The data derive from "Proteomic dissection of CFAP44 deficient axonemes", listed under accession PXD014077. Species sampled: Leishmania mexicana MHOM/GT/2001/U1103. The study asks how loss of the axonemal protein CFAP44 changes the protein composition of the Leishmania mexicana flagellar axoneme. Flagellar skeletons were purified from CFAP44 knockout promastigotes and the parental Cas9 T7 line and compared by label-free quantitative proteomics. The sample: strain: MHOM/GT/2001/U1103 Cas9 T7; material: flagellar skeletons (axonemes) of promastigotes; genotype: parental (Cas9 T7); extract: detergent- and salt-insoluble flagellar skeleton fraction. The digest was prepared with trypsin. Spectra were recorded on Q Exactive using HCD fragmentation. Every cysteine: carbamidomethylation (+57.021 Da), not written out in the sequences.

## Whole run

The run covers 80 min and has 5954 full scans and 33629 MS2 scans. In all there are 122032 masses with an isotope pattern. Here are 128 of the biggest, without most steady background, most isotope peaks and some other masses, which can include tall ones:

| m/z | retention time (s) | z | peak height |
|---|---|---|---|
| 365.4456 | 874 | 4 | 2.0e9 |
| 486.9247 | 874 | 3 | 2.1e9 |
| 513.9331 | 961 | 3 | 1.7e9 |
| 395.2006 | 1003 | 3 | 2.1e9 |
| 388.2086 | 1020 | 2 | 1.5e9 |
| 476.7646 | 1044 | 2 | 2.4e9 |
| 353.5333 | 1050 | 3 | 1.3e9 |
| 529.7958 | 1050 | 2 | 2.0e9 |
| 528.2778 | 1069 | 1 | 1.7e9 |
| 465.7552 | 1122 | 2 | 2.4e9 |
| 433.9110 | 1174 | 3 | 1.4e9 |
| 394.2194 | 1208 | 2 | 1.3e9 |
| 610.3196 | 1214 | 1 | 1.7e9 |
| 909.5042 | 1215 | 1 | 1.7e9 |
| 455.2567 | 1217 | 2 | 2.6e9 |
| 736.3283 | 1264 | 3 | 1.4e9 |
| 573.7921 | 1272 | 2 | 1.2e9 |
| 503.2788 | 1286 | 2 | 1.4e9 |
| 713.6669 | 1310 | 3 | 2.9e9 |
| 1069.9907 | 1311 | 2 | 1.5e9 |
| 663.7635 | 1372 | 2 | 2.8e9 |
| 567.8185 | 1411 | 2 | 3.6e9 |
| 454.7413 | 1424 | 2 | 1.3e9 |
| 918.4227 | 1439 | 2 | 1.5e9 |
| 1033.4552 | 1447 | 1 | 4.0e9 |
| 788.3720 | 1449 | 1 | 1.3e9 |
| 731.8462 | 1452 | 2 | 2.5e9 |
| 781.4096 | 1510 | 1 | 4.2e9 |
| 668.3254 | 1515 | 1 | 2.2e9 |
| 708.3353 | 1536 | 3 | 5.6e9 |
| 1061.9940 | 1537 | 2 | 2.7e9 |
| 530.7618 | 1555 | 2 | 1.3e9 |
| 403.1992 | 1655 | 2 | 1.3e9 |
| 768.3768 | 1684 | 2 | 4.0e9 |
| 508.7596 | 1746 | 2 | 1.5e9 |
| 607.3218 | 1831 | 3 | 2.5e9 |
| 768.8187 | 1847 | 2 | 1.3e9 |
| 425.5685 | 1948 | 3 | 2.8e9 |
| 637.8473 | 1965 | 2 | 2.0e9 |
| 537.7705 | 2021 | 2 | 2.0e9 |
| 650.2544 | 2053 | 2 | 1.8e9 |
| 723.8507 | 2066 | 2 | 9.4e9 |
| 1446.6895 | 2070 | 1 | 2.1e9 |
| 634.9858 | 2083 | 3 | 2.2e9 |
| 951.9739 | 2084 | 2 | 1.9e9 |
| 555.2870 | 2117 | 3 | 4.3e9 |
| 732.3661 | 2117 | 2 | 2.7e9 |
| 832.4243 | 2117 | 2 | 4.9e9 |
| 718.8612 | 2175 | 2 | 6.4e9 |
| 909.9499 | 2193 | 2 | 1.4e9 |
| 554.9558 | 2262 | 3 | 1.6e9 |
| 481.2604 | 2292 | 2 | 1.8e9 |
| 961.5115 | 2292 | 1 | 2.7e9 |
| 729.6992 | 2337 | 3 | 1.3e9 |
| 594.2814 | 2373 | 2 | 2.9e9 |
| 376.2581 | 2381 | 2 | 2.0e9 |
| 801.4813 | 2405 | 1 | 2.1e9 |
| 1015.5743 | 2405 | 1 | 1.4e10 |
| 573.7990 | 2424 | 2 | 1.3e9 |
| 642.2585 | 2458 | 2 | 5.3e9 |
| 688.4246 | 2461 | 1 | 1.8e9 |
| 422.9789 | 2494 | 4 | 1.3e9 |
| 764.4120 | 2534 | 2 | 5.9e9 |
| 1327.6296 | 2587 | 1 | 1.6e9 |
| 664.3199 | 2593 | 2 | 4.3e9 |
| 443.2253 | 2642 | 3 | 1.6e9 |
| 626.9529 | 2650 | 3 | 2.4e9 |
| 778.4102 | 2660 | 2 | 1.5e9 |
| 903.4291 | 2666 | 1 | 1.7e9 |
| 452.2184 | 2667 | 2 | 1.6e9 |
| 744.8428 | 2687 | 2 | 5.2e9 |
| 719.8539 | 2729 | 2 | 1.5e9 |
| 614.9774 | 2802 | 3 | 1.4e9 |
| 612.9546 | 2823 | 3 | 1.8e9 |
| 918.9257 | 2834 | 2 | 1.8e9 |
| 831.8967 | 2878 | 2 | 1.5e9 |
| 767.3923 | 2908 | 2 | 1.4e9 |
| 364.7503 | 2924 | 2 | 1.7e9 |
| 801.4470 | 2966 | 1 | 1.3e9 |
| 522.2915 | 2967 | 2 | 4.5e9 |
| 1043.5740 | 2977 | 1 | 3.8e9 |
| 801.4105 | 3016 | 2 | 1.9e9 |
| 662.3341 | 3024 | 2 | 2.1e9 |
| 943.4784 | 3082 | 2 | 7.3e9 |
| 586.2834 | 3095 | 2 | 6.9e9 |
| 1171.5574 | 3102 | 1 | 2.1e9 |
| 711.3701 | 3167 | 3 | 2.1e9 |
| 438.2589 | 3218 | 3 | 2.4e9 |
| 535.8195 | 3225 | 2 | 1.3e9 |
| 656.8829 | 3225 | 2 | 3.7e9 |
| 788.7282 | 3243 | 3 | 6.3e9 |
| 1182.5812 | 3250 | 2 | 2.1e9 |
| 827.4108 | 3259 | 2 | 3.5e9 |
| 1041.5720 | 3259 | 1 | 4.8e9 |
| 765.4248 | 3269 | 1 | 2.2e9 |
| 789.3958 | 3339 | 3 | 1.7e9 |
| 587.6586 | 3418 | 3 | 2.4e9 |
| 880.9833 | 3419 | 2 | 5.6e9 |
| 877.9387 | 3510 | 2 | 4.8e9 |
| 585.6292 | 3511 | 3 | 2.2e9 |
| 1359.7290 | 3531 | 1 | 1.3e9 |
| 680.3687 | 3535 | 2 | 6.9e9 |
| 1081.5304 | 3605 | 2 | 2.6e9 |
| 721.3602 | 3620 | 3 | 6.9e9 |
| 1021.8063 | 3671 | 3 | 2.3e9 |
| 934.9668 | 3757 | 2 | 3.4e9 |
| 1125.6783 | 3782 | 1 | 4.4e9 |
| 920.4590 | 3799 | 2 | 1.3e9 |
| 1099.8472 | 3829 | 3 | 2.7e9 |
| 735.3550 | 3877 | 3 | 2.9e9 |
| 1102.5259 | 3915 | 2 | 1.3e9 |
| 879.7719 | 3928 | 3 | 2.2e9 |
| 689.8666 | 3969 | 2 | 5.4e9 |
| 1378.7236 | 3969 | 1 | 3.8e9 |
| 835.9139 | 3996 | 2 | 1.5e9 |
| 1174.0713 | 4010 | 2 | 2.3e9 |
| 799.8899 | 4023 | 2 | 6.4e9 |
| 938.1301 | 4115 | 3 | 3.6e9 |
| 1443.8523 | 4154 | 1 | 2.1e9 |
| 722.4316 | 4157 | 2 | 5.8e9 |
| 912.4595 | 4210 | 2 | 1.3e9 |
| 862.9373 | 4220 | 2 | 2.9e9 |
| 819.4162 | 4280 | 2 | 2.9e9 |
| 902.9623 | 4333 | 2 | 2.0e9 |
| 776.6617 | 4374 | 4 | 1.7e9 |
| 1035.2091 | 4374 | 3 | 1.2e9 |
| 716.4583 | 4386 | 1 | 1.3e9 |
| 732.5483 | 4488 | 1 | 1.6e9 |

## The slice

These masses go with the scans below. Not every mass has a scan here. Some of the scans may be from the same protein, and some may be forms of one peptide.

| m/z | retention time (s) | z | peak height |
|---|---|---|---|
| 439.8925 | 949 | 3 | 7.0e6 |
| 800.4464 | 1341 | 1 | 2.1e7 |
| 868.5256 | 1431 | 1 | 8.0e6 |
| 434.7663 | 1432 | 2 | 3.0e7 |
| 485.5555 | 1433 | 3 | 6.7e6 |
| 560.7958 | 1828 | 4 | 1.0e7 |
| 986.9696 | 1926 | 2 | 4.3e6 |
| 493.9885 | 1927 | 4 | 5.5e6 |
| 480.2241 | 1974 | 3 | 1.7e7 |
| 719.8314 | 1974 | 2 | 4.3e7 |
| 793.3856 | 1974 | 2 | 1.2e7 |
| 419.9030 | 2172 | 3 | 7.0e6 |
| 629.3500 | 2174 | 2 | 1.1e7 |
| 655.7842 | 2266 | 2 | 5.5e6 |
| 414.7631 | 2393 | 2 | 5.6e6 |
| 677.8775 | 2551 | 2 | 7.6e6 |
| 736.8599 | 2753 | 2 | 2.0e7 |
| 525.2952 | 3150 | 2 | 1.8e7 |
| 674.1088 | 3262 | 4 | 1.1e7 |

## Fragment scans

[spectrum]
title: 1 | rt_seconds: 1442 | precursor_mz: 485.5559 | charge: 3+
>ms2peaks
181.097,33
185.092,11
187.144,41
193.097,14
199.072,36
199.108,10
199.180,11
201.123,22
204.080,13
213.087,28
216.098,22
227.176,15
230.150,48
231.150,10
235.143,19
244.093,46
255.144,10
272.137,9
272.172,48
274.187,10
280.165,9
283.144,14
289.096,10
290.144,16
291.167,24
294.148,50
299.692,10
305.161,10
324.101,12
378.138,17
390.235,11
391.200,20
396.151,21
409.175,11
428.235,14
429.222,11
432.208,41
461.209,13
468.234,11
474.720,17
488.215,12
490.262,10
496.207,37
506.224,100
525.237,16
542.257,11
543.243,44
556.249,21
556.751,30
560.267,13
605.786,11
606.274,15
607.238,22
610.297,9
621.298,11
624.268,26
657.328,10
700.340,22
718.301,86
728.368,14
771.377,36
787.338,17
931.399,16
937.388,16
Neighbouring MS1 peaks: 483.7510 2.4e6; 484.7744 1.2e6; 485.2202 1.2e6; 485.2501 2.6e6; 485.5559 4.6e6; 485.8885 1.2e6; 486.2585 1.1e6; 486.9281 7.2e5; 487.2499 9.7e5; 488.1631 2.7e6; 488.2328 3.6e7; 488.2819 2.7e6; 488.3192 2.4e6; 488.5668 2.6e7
Potential peptides: {"KFDDPDLQSDM(ox)K": "99%"}
Identified fragments: 294.148 is y2+ | 409.175 is y3+ | 496.207 is y4+ | 624.268 is y5+ | 391.200 is b3+ | 506.224 is b4+ | 718.301 is b6+ | 230.150 is y2-CH4SO+ | 432.208 is y4-CH4SO+ | 560.267 is y5-CH4SO+ | 607.238 is y5-NH3+ | 488.215 is b4-H2O+

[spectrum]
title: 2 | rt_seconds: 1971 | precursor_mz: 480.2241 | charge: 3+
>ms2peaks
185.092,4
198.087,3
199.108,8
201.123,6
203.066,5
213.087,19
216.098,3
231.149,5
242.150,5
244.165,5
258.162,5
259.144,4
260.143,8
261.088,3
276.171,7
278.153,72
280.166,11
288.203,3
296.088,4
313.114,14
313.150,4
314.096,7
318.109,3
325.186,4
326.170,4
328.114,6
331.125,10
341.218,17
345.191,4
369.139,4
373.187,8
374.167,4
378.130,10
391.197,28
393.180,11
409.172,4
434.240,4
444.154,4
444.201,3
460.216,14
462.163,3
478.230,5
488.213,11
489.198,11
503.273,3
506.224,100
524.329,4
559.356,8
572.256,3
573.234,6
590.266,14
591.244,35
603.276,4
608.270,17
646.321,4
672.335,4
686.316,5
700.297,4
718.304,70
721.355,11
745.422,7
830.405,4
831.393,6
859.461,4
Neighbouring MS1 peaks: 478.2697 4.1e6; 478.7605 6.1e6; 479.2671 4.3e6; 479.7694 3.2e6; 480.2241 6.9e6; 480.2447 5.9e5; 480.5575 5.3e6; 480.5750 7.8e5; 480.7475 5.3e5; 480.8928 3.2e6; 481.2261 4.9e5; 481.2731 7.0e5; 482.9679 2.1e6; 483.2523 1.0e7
Compared with scan 1, this peptide measures about 16.00 Da lighter. The peaks in common include that scan's b3+, b4+ and b6+. Shifted by that mass: that scan's y2+ to 278.153, y3+ to 393.180, y5+ to 608.270.
Potential peptides: {"KFDDPDLQSDMK": "99%"}
Identified fragments: 278.153 is y2+ | 393.180 is y3+ | 608.270 is y5+ | 721.355 is y6+ | 276.171 is b2+ | 391.197 is b3+ | 506.224 is b4+ | 603.276 is b5+ | 718.304 is b6+ | 831.393 is b7+ | 260.143 is y2-H2O+ | 591.244 is y5-NH3+ | 258.162 is b2-H2O+ | 259.144 is b2-NH3+ | 373.187 is b3-H2O+ | 374.167 is b3-NH3+ | 488.213 is b4-H2O+ | 489.198 is b4-NH3+ | 700.297 is b6-H2O+ | 572.256 is b10-H2O++ | 478.230 is a4+ | 185.092 is internal-DP-CO | 198.087 is internal-QS-H2O | 203.066 is internal-SD | 213.087 is internal-DP | 216.098 is internal-QS | 242.150 is internal-LQ | 313.114 is internal-QSD-H2O | 326.170 is internal-PDL | 328.114 is internal-DDP | 331.125 is internal-QSD | 378.130 is internal-FDD | 462.163 is internal-QSDM

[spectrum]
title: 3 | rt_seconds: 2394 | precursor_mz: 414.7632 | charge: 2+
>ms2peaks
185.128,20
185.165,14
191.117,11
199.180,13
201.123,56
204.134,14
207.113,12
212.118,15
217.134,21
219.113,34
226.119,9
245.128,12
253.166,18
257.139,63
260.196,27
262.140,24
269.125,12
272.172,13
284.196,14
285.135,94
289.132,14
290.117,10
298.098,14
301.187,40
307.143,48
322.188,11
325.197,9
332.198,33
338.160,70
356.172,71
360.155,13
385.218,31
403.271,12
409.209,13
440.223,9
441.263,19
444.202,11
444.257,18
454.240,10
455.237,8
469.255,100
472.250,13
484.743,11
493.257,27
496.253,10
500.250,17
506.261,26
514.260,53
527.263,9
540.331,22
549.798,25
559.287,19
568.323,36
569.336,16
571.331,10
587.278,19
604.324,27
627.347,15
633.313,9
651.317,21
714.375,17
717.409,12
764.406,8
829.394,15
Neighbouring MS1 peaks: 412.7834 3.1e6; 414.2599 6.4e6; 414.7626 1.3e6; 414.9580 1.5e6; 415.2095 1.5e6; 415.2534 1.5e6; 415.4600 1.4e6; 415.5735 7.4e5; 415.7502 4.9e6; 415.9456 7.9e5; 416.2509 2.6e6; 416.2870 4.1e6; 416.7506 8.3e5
Potential peptides: {"HFALVIK selected as M+1": "75%", "another sequence or form": "25%"}
Identified fragments: 260.196 is y2+ | 285.135 is b2+ | 356.172 is b3+ | 469.255 is b4+ | 568.323 is b5+ | 338.160 is b3-H2O+ | 257.139 is a2+ | 441.263 is a4+ | 540.331 is a5+ | 284.196 is internal-ALV | 332.198 is internal-FAL

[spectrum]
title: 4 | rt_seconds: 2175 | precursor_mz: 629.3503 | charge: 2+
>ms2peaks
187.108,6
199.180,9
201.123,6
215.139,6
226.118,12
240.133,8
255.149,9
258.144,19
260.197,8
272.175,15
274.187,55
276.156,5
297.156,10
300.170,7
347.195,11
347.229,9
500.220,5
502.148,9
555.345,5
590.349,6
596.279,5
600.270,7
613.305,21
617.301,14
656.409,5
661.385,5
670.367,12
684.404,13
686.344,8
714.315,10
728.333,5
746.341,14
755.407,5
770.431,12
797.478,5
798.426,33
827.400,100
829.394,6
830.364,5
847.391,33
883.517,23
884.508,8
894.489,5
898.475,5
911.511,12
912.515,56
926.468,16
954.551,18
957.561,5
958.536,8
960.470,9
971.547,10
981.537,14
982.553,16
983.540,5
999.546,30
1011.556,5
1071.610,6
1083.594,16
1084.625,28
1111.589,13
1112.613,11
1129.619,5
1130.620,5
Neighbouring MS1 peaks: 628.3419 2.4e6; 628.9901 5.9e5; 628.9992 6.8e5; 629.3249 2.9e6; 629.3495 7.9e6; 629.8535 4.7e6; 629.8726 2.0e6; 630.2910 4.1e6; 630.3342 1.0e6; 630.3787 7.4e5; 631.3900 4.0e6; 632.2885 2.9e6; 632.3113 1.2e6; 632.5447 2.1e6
Potential peptides: {"WLVRDQIAEK": "99%"}
Identified fragments: 276.156 is y2+ | 347.195 is y3+ | 958.536 is y8+ | 1071.610 is y9+ | 300.170 is b2+ | 555.345 is b4+ | 670.367 is b5+ | 798.426 is b6+ | 911.511 is b7+ | 982.553 is b8+ | 1111.589 is b9+ | 258.144 is y2-H2O+ | 686.344 is y6-NH3+ | 894.489 is b7-NH3+ | 272.175 is a2+ | 770.431 is a6+ | 883.517 is a7+ | 954.551 is a8+ | 1083.594 is a9+
Probably co-isolated: ILTRAEIDSLK (2+, m/z 629.87): 260.197 is y2+ | 347.229 is y3+ | 684.404 is b6+ | 912.515 is b8+ | 999.546 is b9+

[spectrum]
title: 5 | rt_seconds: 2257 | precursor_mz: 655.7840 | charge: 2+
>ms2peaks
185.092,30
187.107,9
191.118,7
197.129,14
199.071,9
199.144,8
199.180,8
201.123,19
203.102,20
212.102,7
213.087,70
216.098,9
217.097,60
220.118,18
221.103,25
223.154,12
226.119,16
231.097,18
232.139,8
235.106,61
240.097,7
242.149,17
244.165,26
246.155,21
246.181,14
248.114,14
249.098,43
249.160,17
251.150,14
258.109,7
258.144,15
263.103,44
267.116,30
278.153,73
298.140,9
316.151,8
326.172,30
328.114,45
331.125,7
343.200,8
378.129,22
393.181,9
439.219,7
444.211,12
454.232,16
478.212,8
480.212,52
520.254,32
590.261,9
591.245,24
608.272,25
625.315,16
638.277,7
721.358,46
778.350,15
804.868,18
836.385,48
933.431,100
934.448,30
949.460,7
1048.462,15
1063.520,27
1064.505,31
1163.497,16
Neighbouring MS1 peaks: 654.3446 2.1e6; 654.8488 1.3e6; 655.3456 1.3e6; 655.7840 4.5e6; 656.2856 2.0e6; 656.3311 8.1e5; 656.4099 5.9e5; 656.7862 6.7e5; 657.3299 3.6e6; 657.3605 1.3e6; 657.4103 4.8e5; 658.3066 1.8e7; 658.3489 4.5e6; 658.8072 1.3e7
Against scan 2, this peptide measures about 128.10 Da lighter. Shared peaks include scan 2's y2+, y3+, y5+ and y6+. Moved by the same mass: scan 2's b3+ to 263.103 (b2+ here), b4+ to 378.129 (b3+ here).
Potential peptides: {"FDDPDLQSDMK": "99%"}
Identified fragments: 278.153 is y2+ | 393.181 is y3+ | 480.212 is y4+ | 608.272 is y5+ | 721.358 is y6+ | 836.385 is y7+ | 933.431 is y8+ | 1048.462 is y9+ | 1163.497 is y10+ | 263.103 is b2+ | 378.129 is b3+ | 590.261 is y5-H2O+ | 591.245 is y5-NH3+ | 235.106 is a2+ | 326.172 is internal-PDL | 328.114 is internal-DDP | 331.125 is internal-QSD | 444.211 is internal-DLQS | 454.232 is internal-PDLQ

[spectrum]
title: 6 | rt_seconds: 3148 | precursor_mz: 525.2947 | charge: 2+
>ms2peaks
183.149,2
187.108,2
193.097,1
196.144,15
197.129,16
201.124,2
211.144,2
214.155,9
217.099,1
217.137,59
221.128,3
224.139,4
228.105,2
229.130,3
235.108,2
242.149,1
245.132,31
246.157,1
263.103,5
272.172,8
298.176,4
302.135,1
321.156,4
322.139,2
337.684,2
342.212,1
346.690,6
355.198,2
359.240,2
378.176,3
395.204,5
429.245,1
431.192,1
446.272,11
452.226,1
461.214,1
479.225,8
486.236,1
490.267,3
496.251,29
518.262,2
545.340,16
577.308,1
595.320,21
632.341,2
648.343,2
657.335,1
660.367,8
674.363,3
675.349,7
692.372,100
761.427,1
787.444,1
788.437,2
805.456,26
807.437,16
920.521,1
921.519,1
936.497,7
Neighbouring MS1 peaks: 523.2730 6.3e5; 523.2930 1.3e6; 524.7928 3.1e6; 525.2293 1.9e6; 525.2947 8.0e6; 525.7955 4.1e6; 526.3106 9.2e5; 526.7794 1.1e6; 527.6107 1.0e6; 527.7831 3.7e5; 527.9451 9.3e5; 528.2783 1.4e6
Potential peptides: {"LMLPVTGYR": "99%"}
Identified fragments: 395.204 is y3+ | 496.251 is y4+ | 595.320 is y5+ | 692.372 is y6+ | 346.690 is y6++ | 805.456 is y7+ | 936.497 is y8+ | 245.132 is b2+ | 321.156 is y2-NH3+ | 378.176 is y3-NH3+ | 479.225 is y4-NH3+ | 577.308 is y5-H2O+ | 674.363 is y6-H2O+ | 675.349 is y6-NH3+ | 337.684 is y6-H2O++ | 787.444 is y7-H2O+ | 217.137 is a2+ | 183.149 is internal-LP-CO | 197.129 is internal-PV | 201.124 is internal-VT | 211.144 is internal-LP | 298.176 is internal-PVT | 322.139 is internal-TGY | 355.198 is internal-PVTG | 518.262 is internal-PVTGY

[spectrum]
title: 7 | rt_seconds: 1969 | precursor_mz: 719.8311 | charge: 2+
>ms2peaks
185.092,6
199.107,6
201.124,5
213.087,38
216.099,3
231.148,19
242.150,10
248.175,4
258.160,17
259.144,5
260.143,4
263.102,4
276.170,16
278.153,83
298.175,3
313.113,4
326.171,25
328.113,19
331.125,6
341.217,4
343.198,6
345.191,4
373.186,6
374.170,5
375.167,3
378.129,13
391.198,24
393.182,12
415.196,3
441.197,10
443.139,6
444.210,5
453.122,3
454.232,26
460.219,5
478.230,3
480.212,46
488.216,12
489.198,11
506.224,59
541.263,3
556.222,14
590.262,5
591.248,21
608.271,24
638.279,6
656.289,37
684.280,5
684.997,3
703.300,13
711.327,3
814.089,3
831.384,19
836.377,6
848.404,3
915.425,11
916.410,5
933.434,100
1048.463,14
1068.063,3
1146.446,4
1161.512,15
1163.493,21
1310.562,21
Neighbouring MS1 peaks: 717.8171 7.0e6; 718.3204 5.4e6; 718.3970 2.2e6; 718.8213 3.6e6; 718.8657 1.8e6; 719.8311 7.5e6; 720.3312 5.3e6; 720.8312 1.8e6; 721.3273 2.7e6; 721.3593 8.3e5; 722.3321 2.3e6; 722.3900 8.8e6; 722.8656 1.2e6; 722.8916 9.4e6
Same neutral mass as scan 2, in a different charge state and at about the same time. Recurring here: scan 2's b2+, b3+, b4+, b7+, y2+, y3+ and y5+.
Potential peptides: {"KFDDPDLQSDMK": "99%"}
Identified fragments: 278.153 is y2+ | 393.182 is y3+ | 480.212 is y4+ | 608.271 is y5+ | 836.377 is y7+ | 933.434 is y8+ | 1048.463 is y9+ | 1163.493 is y10+ | 1310.562 is y11+ | 276.170 is b2+ | 391.198 is b3+ | 506.224 is b4+ | 831.384 is b7+ | 1161.512 is b10+ | 260.143 is y2-H2O+ | 375.167 is y3-H2O+ | 590.262 is y5-H2O+ | 591.248 is y5-NH3+ | 915.425 is y8-H2O+ | 916.410 is y8-NH3+ | 1146.446 is y10-NH3+ | 258.160 is b2-H2O+ | 259.144 is b2-NH3+ | 373.186 is b3-H2O+ | 374.170 is b3-NH3+ | 488.216 is b4-H2O+ | 489.198 is b4-NH3+ | 248.175 is a2+ | 478.230 is a4+ | 711.327 is precursor-NH3++ | 185.092 is internal-DP-CO | 213.087 is internal-DP | 216.099 is internal-QS | 242.150 is internal-LQ | 263.102 is internal-FD | 313.113 is internal-QSD-H2O | 326.171 is internal-PDL | 328.113 is internal-DDP | 331.125 is internal-QSD | 378.129 is internal-FDD | 441.197 is internal-DPDL | 443.139 is internal-DDPD | 444.210 is internal-DLQS | 454.232 is internal-PDLQ | 541.263 is internal-PDLQS | 656.289 is internal-PDLQSD

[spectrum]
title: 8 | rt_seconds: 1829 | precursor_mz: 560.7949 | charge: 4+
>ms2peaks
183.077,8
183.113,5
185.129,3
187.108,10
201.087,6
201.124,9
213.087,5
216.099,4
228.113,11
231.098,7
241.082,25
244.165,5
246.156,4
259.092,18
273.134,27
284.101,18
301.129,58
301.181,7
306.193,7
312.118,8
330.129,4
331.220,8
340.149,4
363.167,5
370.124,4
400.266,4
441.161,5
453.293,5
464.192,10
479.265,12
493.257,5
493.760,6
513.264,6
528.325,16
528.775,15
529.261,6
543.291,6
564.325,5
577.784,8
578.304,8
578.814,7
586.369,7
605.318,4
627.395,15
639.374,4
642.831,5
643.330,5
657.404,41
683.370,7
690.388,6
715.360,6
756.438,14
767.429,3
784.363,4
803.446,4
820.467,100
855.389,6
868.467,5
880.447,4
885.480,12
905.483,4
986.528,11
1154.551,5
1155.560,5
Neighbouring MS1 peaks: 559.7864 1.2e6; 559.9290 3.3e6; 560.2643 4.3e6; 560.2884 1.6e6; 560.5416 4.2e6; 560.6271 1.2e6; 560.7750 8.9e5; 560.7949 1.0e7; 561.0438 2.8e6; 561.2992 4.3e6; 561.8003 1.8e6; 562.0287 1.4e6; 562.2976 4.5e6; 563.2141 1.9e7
Potential peptides: {"RKPAWQEEEVTEEVQRPK selected as M+1": "99%"}
Identified fragments: 244.165 is y2+ | 400.266 is y3+ | 528.325 is y4+ | 627.395 is y5+ | 756.438 is y6+ | 885.480 is y7+ | 986.528 is y8+ | 493.760 is y8++ | 453.293 is b4+ | 639.374 is b5+ | 767.429 is b6+ | 513.264 is b8++ | 1154.551 is b9+ | 577.784 is b9++ | 1155.560 is b9+ 13C

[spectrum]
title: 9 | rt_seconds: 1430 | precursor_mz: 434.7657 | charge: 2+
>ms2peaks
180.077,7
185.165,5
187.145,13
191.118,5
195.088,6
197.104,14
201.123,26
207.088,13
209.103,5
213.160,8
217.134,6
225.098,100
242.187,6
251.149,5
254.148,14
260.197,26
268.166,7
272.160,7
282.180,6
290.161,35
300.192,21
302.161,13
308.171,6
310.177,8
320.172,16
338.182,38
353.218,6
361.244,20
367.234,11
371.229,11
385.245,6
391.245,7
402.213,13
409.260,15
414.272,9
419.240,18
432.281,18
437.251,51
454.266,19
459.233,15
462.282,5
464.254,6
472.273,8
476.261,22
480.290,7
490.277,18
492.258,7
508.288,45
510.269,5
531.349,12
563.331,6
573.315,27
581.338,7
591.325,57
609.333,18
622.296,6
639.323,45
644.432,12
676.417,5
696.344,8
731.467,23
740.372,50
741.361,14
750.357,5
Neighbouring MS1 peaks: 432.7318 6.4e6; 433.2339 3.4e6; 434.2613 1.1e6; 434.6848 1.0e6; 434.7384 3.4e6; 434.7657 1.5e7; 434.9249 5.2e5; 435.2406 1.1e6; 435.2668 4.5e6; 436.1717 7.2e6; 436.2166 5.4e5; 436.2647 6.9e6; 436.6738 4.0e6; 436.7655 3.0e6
Potential peptides: {"HSLVATIK": "99%"}
Identified fragments: 260.197 is y2+ | 361.244 is y3+ | 432.281 is y4+ | 531.349 is y5+ | 644.432 is y6+ | 731.467 is y7+ | 225.098 is b2+ | 338.182 is b3+ | 437.251 is b4+ | 508.288 is b5+ | 609.333 is b6+ | 242.187 is y2-H2O+ | 414.272 is y4-H2O+ | 207.088 is b2-H2O+ | 320.172 is b3-H2O+ | 419.240 is b4-H2O+ | 490.277 is b5-H2O+ | 591.325 is b6-H2O+ | 197.104 is a2+ | 480.290 is a5+ | 581.338 is a6+ | 185.165 is internal-LV-CO | 201.123 is internal-SL | 213.160 is internal-LV | 254.148 is internal-VAT-H2O | 272.160 is internal-VAT | 282.180 is internal-SLV-H2O | 300.192 is internal-SLV | 371.229 is internal-SLVA | 385.245 is internal-LVAT

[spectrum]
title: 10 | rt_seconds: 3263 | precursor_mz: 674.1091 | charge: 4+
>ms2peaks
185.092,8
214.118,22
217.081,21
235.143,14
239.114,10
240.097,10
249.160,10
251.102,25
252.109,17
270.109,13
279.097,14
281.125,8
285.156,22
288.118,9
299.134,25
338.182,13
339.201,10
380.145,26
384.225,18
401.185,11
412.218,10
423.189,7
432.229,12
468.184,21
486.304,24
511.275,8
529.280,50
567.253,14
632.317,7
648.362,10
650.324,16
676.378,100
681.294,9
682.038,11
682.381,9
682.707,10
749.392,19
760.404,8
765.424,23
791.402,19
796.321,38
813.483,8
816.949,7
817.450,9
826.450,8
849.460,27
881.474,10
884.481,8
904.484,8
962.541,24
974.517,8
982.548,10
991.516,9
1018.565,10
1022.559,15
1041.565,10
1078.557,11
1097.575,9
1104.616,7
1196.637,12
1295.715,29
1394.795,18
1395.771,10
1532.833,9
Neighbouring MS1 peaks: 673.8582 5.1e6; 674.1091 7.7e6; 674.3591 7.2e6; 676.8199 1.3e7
Potential peptides: {"VATDYVPSNITHVVVDRPSLPPGMK selected as M+1": "85%", "another sequence or form": "15%"}
Identified fragments: 432.229 is y4+ | 529.280 is y5+ | 826.450 is y8+ | 982.548 is y9+ | 1097.575 is y10+ | 1196.637 is y11+ | 1295.715 is y12+ | 648.362 is y12++ | 1394.795 is y13+ | 816.949 is y15++ | 1022.559 is y19++ | 682.038 is y19+++ | 817.450 is y15++ 13C

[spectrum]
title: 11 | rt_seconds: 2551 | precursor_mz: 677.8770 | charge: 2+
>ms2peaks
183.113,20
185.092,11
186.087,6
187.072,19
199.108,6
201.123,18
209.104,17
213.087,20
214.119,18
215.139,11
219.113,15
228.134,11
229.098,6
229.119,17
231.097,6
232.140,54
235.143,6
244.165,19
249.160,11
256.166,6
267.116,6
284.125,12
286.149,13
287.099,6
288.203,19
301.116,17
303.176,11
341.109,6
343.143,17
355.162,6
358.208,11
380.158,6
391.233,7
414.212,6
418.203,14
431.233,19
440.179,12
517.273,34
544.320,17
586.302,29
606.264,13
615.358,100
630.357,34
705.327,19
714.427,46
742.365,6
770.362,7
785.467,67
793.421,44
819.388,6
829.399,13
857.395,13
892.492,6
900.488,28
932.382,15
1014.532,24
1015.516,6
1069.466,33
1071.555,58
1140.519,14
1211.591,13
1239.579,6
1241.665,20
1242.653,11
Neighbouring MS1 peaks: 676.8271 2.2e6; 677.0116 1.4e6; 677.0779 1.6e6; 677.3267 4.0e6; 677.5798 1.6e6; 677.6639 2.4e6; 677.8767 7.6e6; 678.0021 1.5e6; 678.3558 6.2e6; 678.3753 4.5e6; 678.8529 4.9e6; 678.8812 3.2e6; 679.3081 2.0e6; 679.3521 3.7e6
Potential peptides: {"IGLGNDAVALQQR": "99%"}
Identified fragments: 303.176 is y2+ | 431.233 is y3+ | 544.320 is y4+ | 615.358 is y5+ | 714.427 is y6+ | 785.467 is y7+ | 900.488 is y8+ | 1014.532 is y9+ | 1071.555 is y10+ | 1241.665 is y12+ | 286.149 is y2-NH3+ | 414.212 is y3-NH3+ | 793.421 is b9-H2O+ | 228.134 is internal-GLG | 287.099 is internal-GND | 301.116 is internal-NDA

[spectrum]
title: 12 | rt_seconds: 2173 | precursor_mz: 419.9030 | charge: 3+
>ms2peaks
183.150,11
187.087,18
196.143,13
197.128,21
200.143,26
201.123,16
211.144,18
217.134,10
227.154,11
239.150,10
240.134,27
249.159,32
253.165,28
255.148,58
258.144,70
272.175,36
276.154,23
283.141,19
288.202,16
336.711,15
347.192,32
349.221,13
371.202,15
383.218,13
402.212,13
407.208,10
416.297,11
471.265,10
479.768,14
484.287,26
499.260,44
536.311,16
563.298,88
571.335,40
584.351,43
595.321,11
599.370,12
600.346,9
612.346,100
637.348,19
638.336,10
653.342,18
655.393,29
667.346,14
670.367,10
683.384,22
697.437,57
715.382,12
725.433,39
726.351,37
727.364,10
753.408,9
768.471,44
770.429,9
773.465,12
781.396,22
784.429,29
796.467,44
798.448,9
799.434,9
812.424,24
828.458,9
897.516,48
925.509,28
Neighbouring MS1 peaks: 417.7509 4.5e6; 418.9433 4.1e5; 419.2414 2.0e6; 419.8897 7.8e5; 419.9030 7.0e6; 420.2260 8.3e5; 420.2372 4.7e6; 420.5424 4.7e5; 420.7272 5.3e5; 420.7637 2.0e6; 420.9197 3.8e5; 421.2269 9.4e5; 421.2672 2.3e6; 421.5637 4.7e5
Same neutral mass as scan 4, in a different charge state and at about the same time. The peaks in common include scan 4's b5+, y2+ and y3+.
Potential peptides: {"WLVRDQIAEK": "99%"}
Identified fragments: 276.154 is y2+ | 347.192 is y3+ | 479.768 is y8++ | 536.311 is y9++ | 670.367 is b5+ | 258.144 is y2-H2O+ | 653.342 is b5-NH3+ | 781.396 is b6-NH3+ | 272.175 is a2+

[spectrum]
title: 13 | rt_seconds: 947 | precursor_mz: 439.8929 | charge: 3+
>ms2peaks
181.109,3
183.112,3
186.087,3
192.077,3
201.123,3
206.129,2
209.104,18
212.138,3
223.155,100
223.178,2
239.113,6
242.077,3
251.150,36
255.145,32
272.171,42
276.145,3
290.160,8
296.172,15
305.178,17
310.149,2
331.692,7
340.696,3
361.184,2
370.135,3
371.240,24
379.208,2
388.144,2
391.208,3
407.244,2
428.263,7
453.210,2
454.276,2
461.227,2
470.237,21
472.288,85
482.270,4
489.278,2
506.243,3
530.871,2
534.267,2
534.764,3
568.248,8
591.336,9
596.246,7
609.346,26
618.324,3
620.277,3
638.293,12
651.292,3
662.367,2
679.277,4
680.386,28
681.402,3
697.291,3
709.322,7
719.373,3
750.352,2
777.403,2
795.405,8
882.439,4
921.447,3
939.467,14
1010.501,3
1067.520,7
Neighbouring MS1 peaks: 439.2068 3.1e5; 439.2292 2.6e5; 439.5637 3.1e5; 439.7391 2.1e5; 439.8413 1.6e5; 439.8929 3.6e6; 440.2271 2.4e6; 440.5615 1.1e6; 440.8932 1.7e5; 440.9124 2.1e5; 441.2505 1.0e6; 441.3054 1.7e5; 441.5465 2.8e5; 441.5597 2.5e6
Potential peptides: {"HIGAGSDAHTVPR": "99%"}
Identified fragments: 272.171 is y2+ | 371.240 is y3+ | 472.288 is y4+ | 609.346 is y5+ | 305.178 is y5++ | 680.386 is y6+ | 340.696 is y6++ | 795.405 is y7+ | 882.439 is y8+ | 939.467 is y9+ | 470.237 is y9++ | 1010.501 is y10+ | 1067.520 is y11+ | 534.267 is y11++ | 251.150 is b2+ | 379.208 is b4+ | 638.293 is b7+ | 709.322 is b8+ | 255.145 is y2-NH3+ | 454.276 is y4-H2O+ | 591.336 is y5-H2O+ | 296.172 is y5-H2O++ | 662.367 is y6-H2O+ | 331.692 is y6-H2O++ | 777.403 is y7-H2O+ | 921.447 is y9-H2O+ | 461.227 is y9-H2O++ | 290.160 is b3-H2O+ | 620.277 is b7-H2O+ | 223.155 is a2+ | 181.109 is internal-AH-CO | 183.112 is internal-TV-H2O | 186.087 is internal-GAG | 201.123 is internal-TV | 209.104 is internal-AH | 239.113 is internal-HT | 310.149 is internal-AHT | 534.764 is y11++ 13C

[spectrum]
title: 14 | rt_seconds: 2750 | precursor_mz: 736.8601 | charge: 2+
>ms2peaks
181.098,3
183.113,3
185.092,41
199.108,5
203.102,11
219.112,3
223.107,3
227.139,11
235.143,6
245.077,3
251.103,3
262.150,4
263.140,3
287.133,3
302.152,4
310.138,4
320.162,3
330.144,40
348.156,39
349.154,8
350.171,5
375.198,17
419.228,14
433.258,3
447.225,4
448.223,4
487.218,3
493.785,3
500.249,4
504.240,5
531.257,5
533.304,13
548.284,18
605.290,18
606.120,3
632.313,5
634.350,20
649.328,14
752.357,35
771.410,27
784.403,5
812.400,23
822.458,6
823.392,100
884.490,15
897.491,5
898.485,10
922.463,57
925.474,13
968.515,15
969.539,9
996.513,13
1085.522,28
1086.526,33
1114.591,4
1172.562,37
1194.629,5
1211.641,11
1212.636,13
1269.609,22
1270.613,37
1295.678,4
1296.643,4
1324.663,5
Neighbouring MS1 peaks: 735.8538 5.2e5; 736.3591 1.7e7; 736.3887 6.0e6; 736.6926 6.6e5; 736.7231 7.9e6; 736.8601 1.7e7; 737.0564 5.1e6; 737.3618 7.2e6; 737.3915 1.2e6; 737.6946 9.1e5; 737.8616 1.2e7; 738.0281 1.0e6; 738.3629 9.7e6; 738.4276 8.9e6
Potential peptides: {"TTPSYVAFTEAER selected as M+1": "99%"}
Identified fragments: 375.198 is y3+ | 504.240 is y4+ | 605.290 is y5+ | 752.357 is y6+ | 823.392 is y7+ | 922.463 is y8+ | 1085.522 is y9+ | 1172.562 is y10+ | 1269.609 is y11+ | 203.102 is b2+ | 287.133 is y2-NH3+ | 487.218 is y4-NH3+ | 185.092 is b2-H2O+ | 181.098 is internal-TP-H2O | 199.108 is internal-TP | 219.112 is internal-AF | 223.107 is internal-SY-CO | 235.143 is internal-YV-CO | 251.103 is internal-SY | 263.140 is internal-YV | 302.152 is internal-AFT-H2O | 320.162 is internal-AFT | 330.144 is internal-PSY-H2O | 348.156 is internal-PSY | 350.171 is internal-SYV | 419.228 is internal-VAFT | 447.225 is internal-PSYV | 1086.526 is y9+ 13C | 1270.613 is y11+ 13C

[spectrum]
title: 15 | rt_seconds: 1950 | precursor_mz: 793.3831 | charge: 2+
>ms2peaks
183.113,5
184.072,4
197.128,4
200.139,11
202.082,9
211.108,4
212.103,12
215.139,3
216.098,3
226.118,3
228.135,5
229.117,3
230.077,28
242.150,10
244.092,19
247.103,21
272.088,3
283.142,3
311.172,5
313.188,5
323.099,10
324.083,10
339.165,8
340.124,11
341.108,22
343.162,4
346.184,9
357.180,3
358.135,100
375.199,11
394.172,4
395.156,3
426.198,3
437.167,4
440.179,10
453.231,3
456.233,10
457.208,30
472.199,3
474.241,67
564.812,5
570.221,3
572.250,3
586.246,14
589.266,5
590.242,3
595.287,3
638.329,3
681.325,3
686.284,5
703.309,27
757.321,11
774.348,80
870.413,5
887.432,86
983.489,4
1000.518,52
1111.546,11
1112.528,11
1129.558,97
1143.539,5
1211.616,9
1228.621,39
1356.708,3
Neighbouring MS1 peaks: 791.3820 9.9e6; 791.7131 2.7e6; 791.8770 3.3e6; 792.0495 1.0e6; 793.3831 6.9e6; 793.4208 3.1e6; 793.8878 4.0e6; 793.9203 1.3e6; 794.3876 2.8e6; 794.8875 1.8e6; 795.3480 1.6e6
Potential peptides: {"NDQVEIIANDQGNR": "99%"}
Identified fragments: 346.184 is y3+ | 474.241 is y4+ | 589.266 is y5+ | 703.309 is y6+ | 774.348 is y7+ | 887.432 is y8+ | 1000.518 is y9+ | 1129.558 is y10+ | 1228.621 is y11+ | 230.077 is b2+ | 358.135 is b3+ | 457.208 is b4+ | 586.246 is b5+ | 1112.528 is b10+ | 456.233 is y4-H2O+ | 686.284 is y6-NH3+ | 757.321 is y7-NH3+ | 870.413 is y8-NH3+ | 983.489 is y9-NH3+ | 1111.546 is y10-H2O+ | 340.124 is b3-H2O+ | 341.108 is b3-NH3+ | 440.179 is b4-NH3+ | 681.325 is b6-H2O+ | 202.082 is a2+ | 200.139 is internal-QV-CO | 211.108 is internal-VE-H2O | 216.098 is internal-DQ-CO | 228.135 is internal-QV | 229.117 is internal-VE | 244.092 is internal-DQ | 339.165 is internal-QVE-H2O | 343.162 is internal-DQV | 357.180 is internal-QVE

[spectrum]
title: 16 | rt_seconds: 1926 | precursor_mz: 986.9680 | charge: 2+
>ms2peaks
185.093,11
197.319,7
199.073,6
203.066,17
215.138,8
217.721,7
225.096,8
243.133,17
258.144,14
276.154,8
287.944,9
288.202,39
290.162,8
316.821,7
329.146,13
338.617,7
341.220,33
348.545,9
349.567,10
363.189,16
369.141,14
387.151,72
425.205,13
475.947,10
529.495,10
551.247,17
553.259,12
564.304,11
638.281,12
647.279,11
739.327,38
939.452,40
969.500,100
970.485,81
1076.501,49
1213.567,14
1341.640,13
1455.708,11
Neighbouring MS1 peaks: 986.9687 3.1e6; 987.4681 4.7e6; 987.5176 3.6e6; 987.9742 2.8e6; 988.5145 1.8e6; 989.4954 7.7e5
Potential peptides: {"SDTTIEIHHSLTSGMSEK": "99%"}
Identified fragments: 276.154 is y2+ | 363.189 is y3+ | 551.247 is y5+ | 638.281 is y6+ | 739.327 is y7+ | 939.452 is y9+ | 1076.501 is y10+ | 1213.567 is y11+ | 1455.708 is y13+ | 203.066 is b2+ | 647.279 is b6+ | 258.144 is y2-H2O+ | 387.151 is b4-H2O+ | 215.138 is internal-TI | 225.096 is internal-HS | 243.133 is internal-IE

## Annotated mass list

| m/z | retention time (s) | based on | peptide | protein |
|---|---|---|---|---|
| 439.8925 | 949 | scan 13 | HIGAGSDAHTVPR | Uncharacterized protein (E9AWZ3) |
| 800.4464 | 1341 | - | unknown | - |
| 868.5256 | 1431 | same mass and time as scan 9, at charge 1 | HSLVATIK | Pescadillo homolog (E9AK64) |
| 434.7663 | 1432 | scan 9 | HSLVATIK | Pescadillo homolog (E9AK64) |
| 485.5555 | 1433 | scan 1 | KFDDPDLQSDM(ox)K | Heat shock 70 kDa protein (E9AYA3) |
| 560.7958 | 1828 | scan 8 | RKPAWQEEEVTEEVQRPK selected as M+1 | Pescadillo homolog (E9AK64) |
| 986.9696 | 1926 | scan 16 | SDTTIEIHHSLTSGMSEK | Pescadillo homolog (E9AK64) |
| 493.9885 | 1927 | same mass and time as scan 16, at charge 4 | SDTTIEIHHSLTSGMSEK | Pescadillo homolog (E9AK64) |
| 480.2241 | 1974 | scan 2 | KFDDPDLQSDMK | Heat shock 70 kDa protein (E9AYA3) |
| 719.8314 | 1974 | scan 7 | KFDDPDLQSDMK | Heat shock 70 kDa protein (E9AYA3) |
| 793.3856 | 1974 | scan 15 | NDQVEIIANDQGNR | Heat shock 70 kDa protein (E9AYA3) |
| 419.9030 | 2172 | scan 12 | WLVRDQIAEK | Pescadillo homolog (E9AK64) |
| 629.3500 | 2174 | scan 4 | WLVRDQIAEK | Pescadillo homolog (E9AK64) |
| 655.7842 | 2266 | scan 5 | FDDPDLQSDMK | Heat shock 70 kDa protein (E9AYA3) |
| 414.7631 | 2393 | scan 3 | HFALVIK selected as M+1 (uncertain) | Pescadillo homolog (E9AK64), if the peptide is right |
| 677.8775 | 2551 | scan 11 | IGLGNDAVALQQR | Uncharacterized protein (E9AWZ3) |
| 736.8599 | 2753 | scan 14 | TTPSYVAFTEAER selected as M+1 | Heat shock 70 kDa protein (E9AYA3) |
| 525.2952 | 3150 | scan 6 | LMLPVTGYR | Pescadillo homolog (E9AK64) |
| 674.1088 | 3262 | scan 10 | VATDYVPSNITHVVVDRPSLPPGMK selected as M+1 | Pescadillo homolog (E9AK64) |

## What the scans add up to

- Scans 1, 2, 5, 7, 14 and 15: 4 peptides of Heat shock 70 kDa protein (LMXM_26_1240, E9AYA3). These scans cover residues 23-49 and 77-88 of its 641 residues.
- Scans 4, 6, 8, 9, 10, 12 and 16: 6 peptides of Pescadillo homolog (LMXM_04_0810, E9AK64). These scans cover residues 74-83, 118-125, 157-174, 349-373, 394-402 and 503-520 of its 671 residues. Scan 3 may belong here too.
- Scans 11 and 13: 2 peptides of Uncharacterized protein (LMXM_24_1470, E9AWZ3). These scans cover residues 743-755 and 802-814 of its 2904 residues.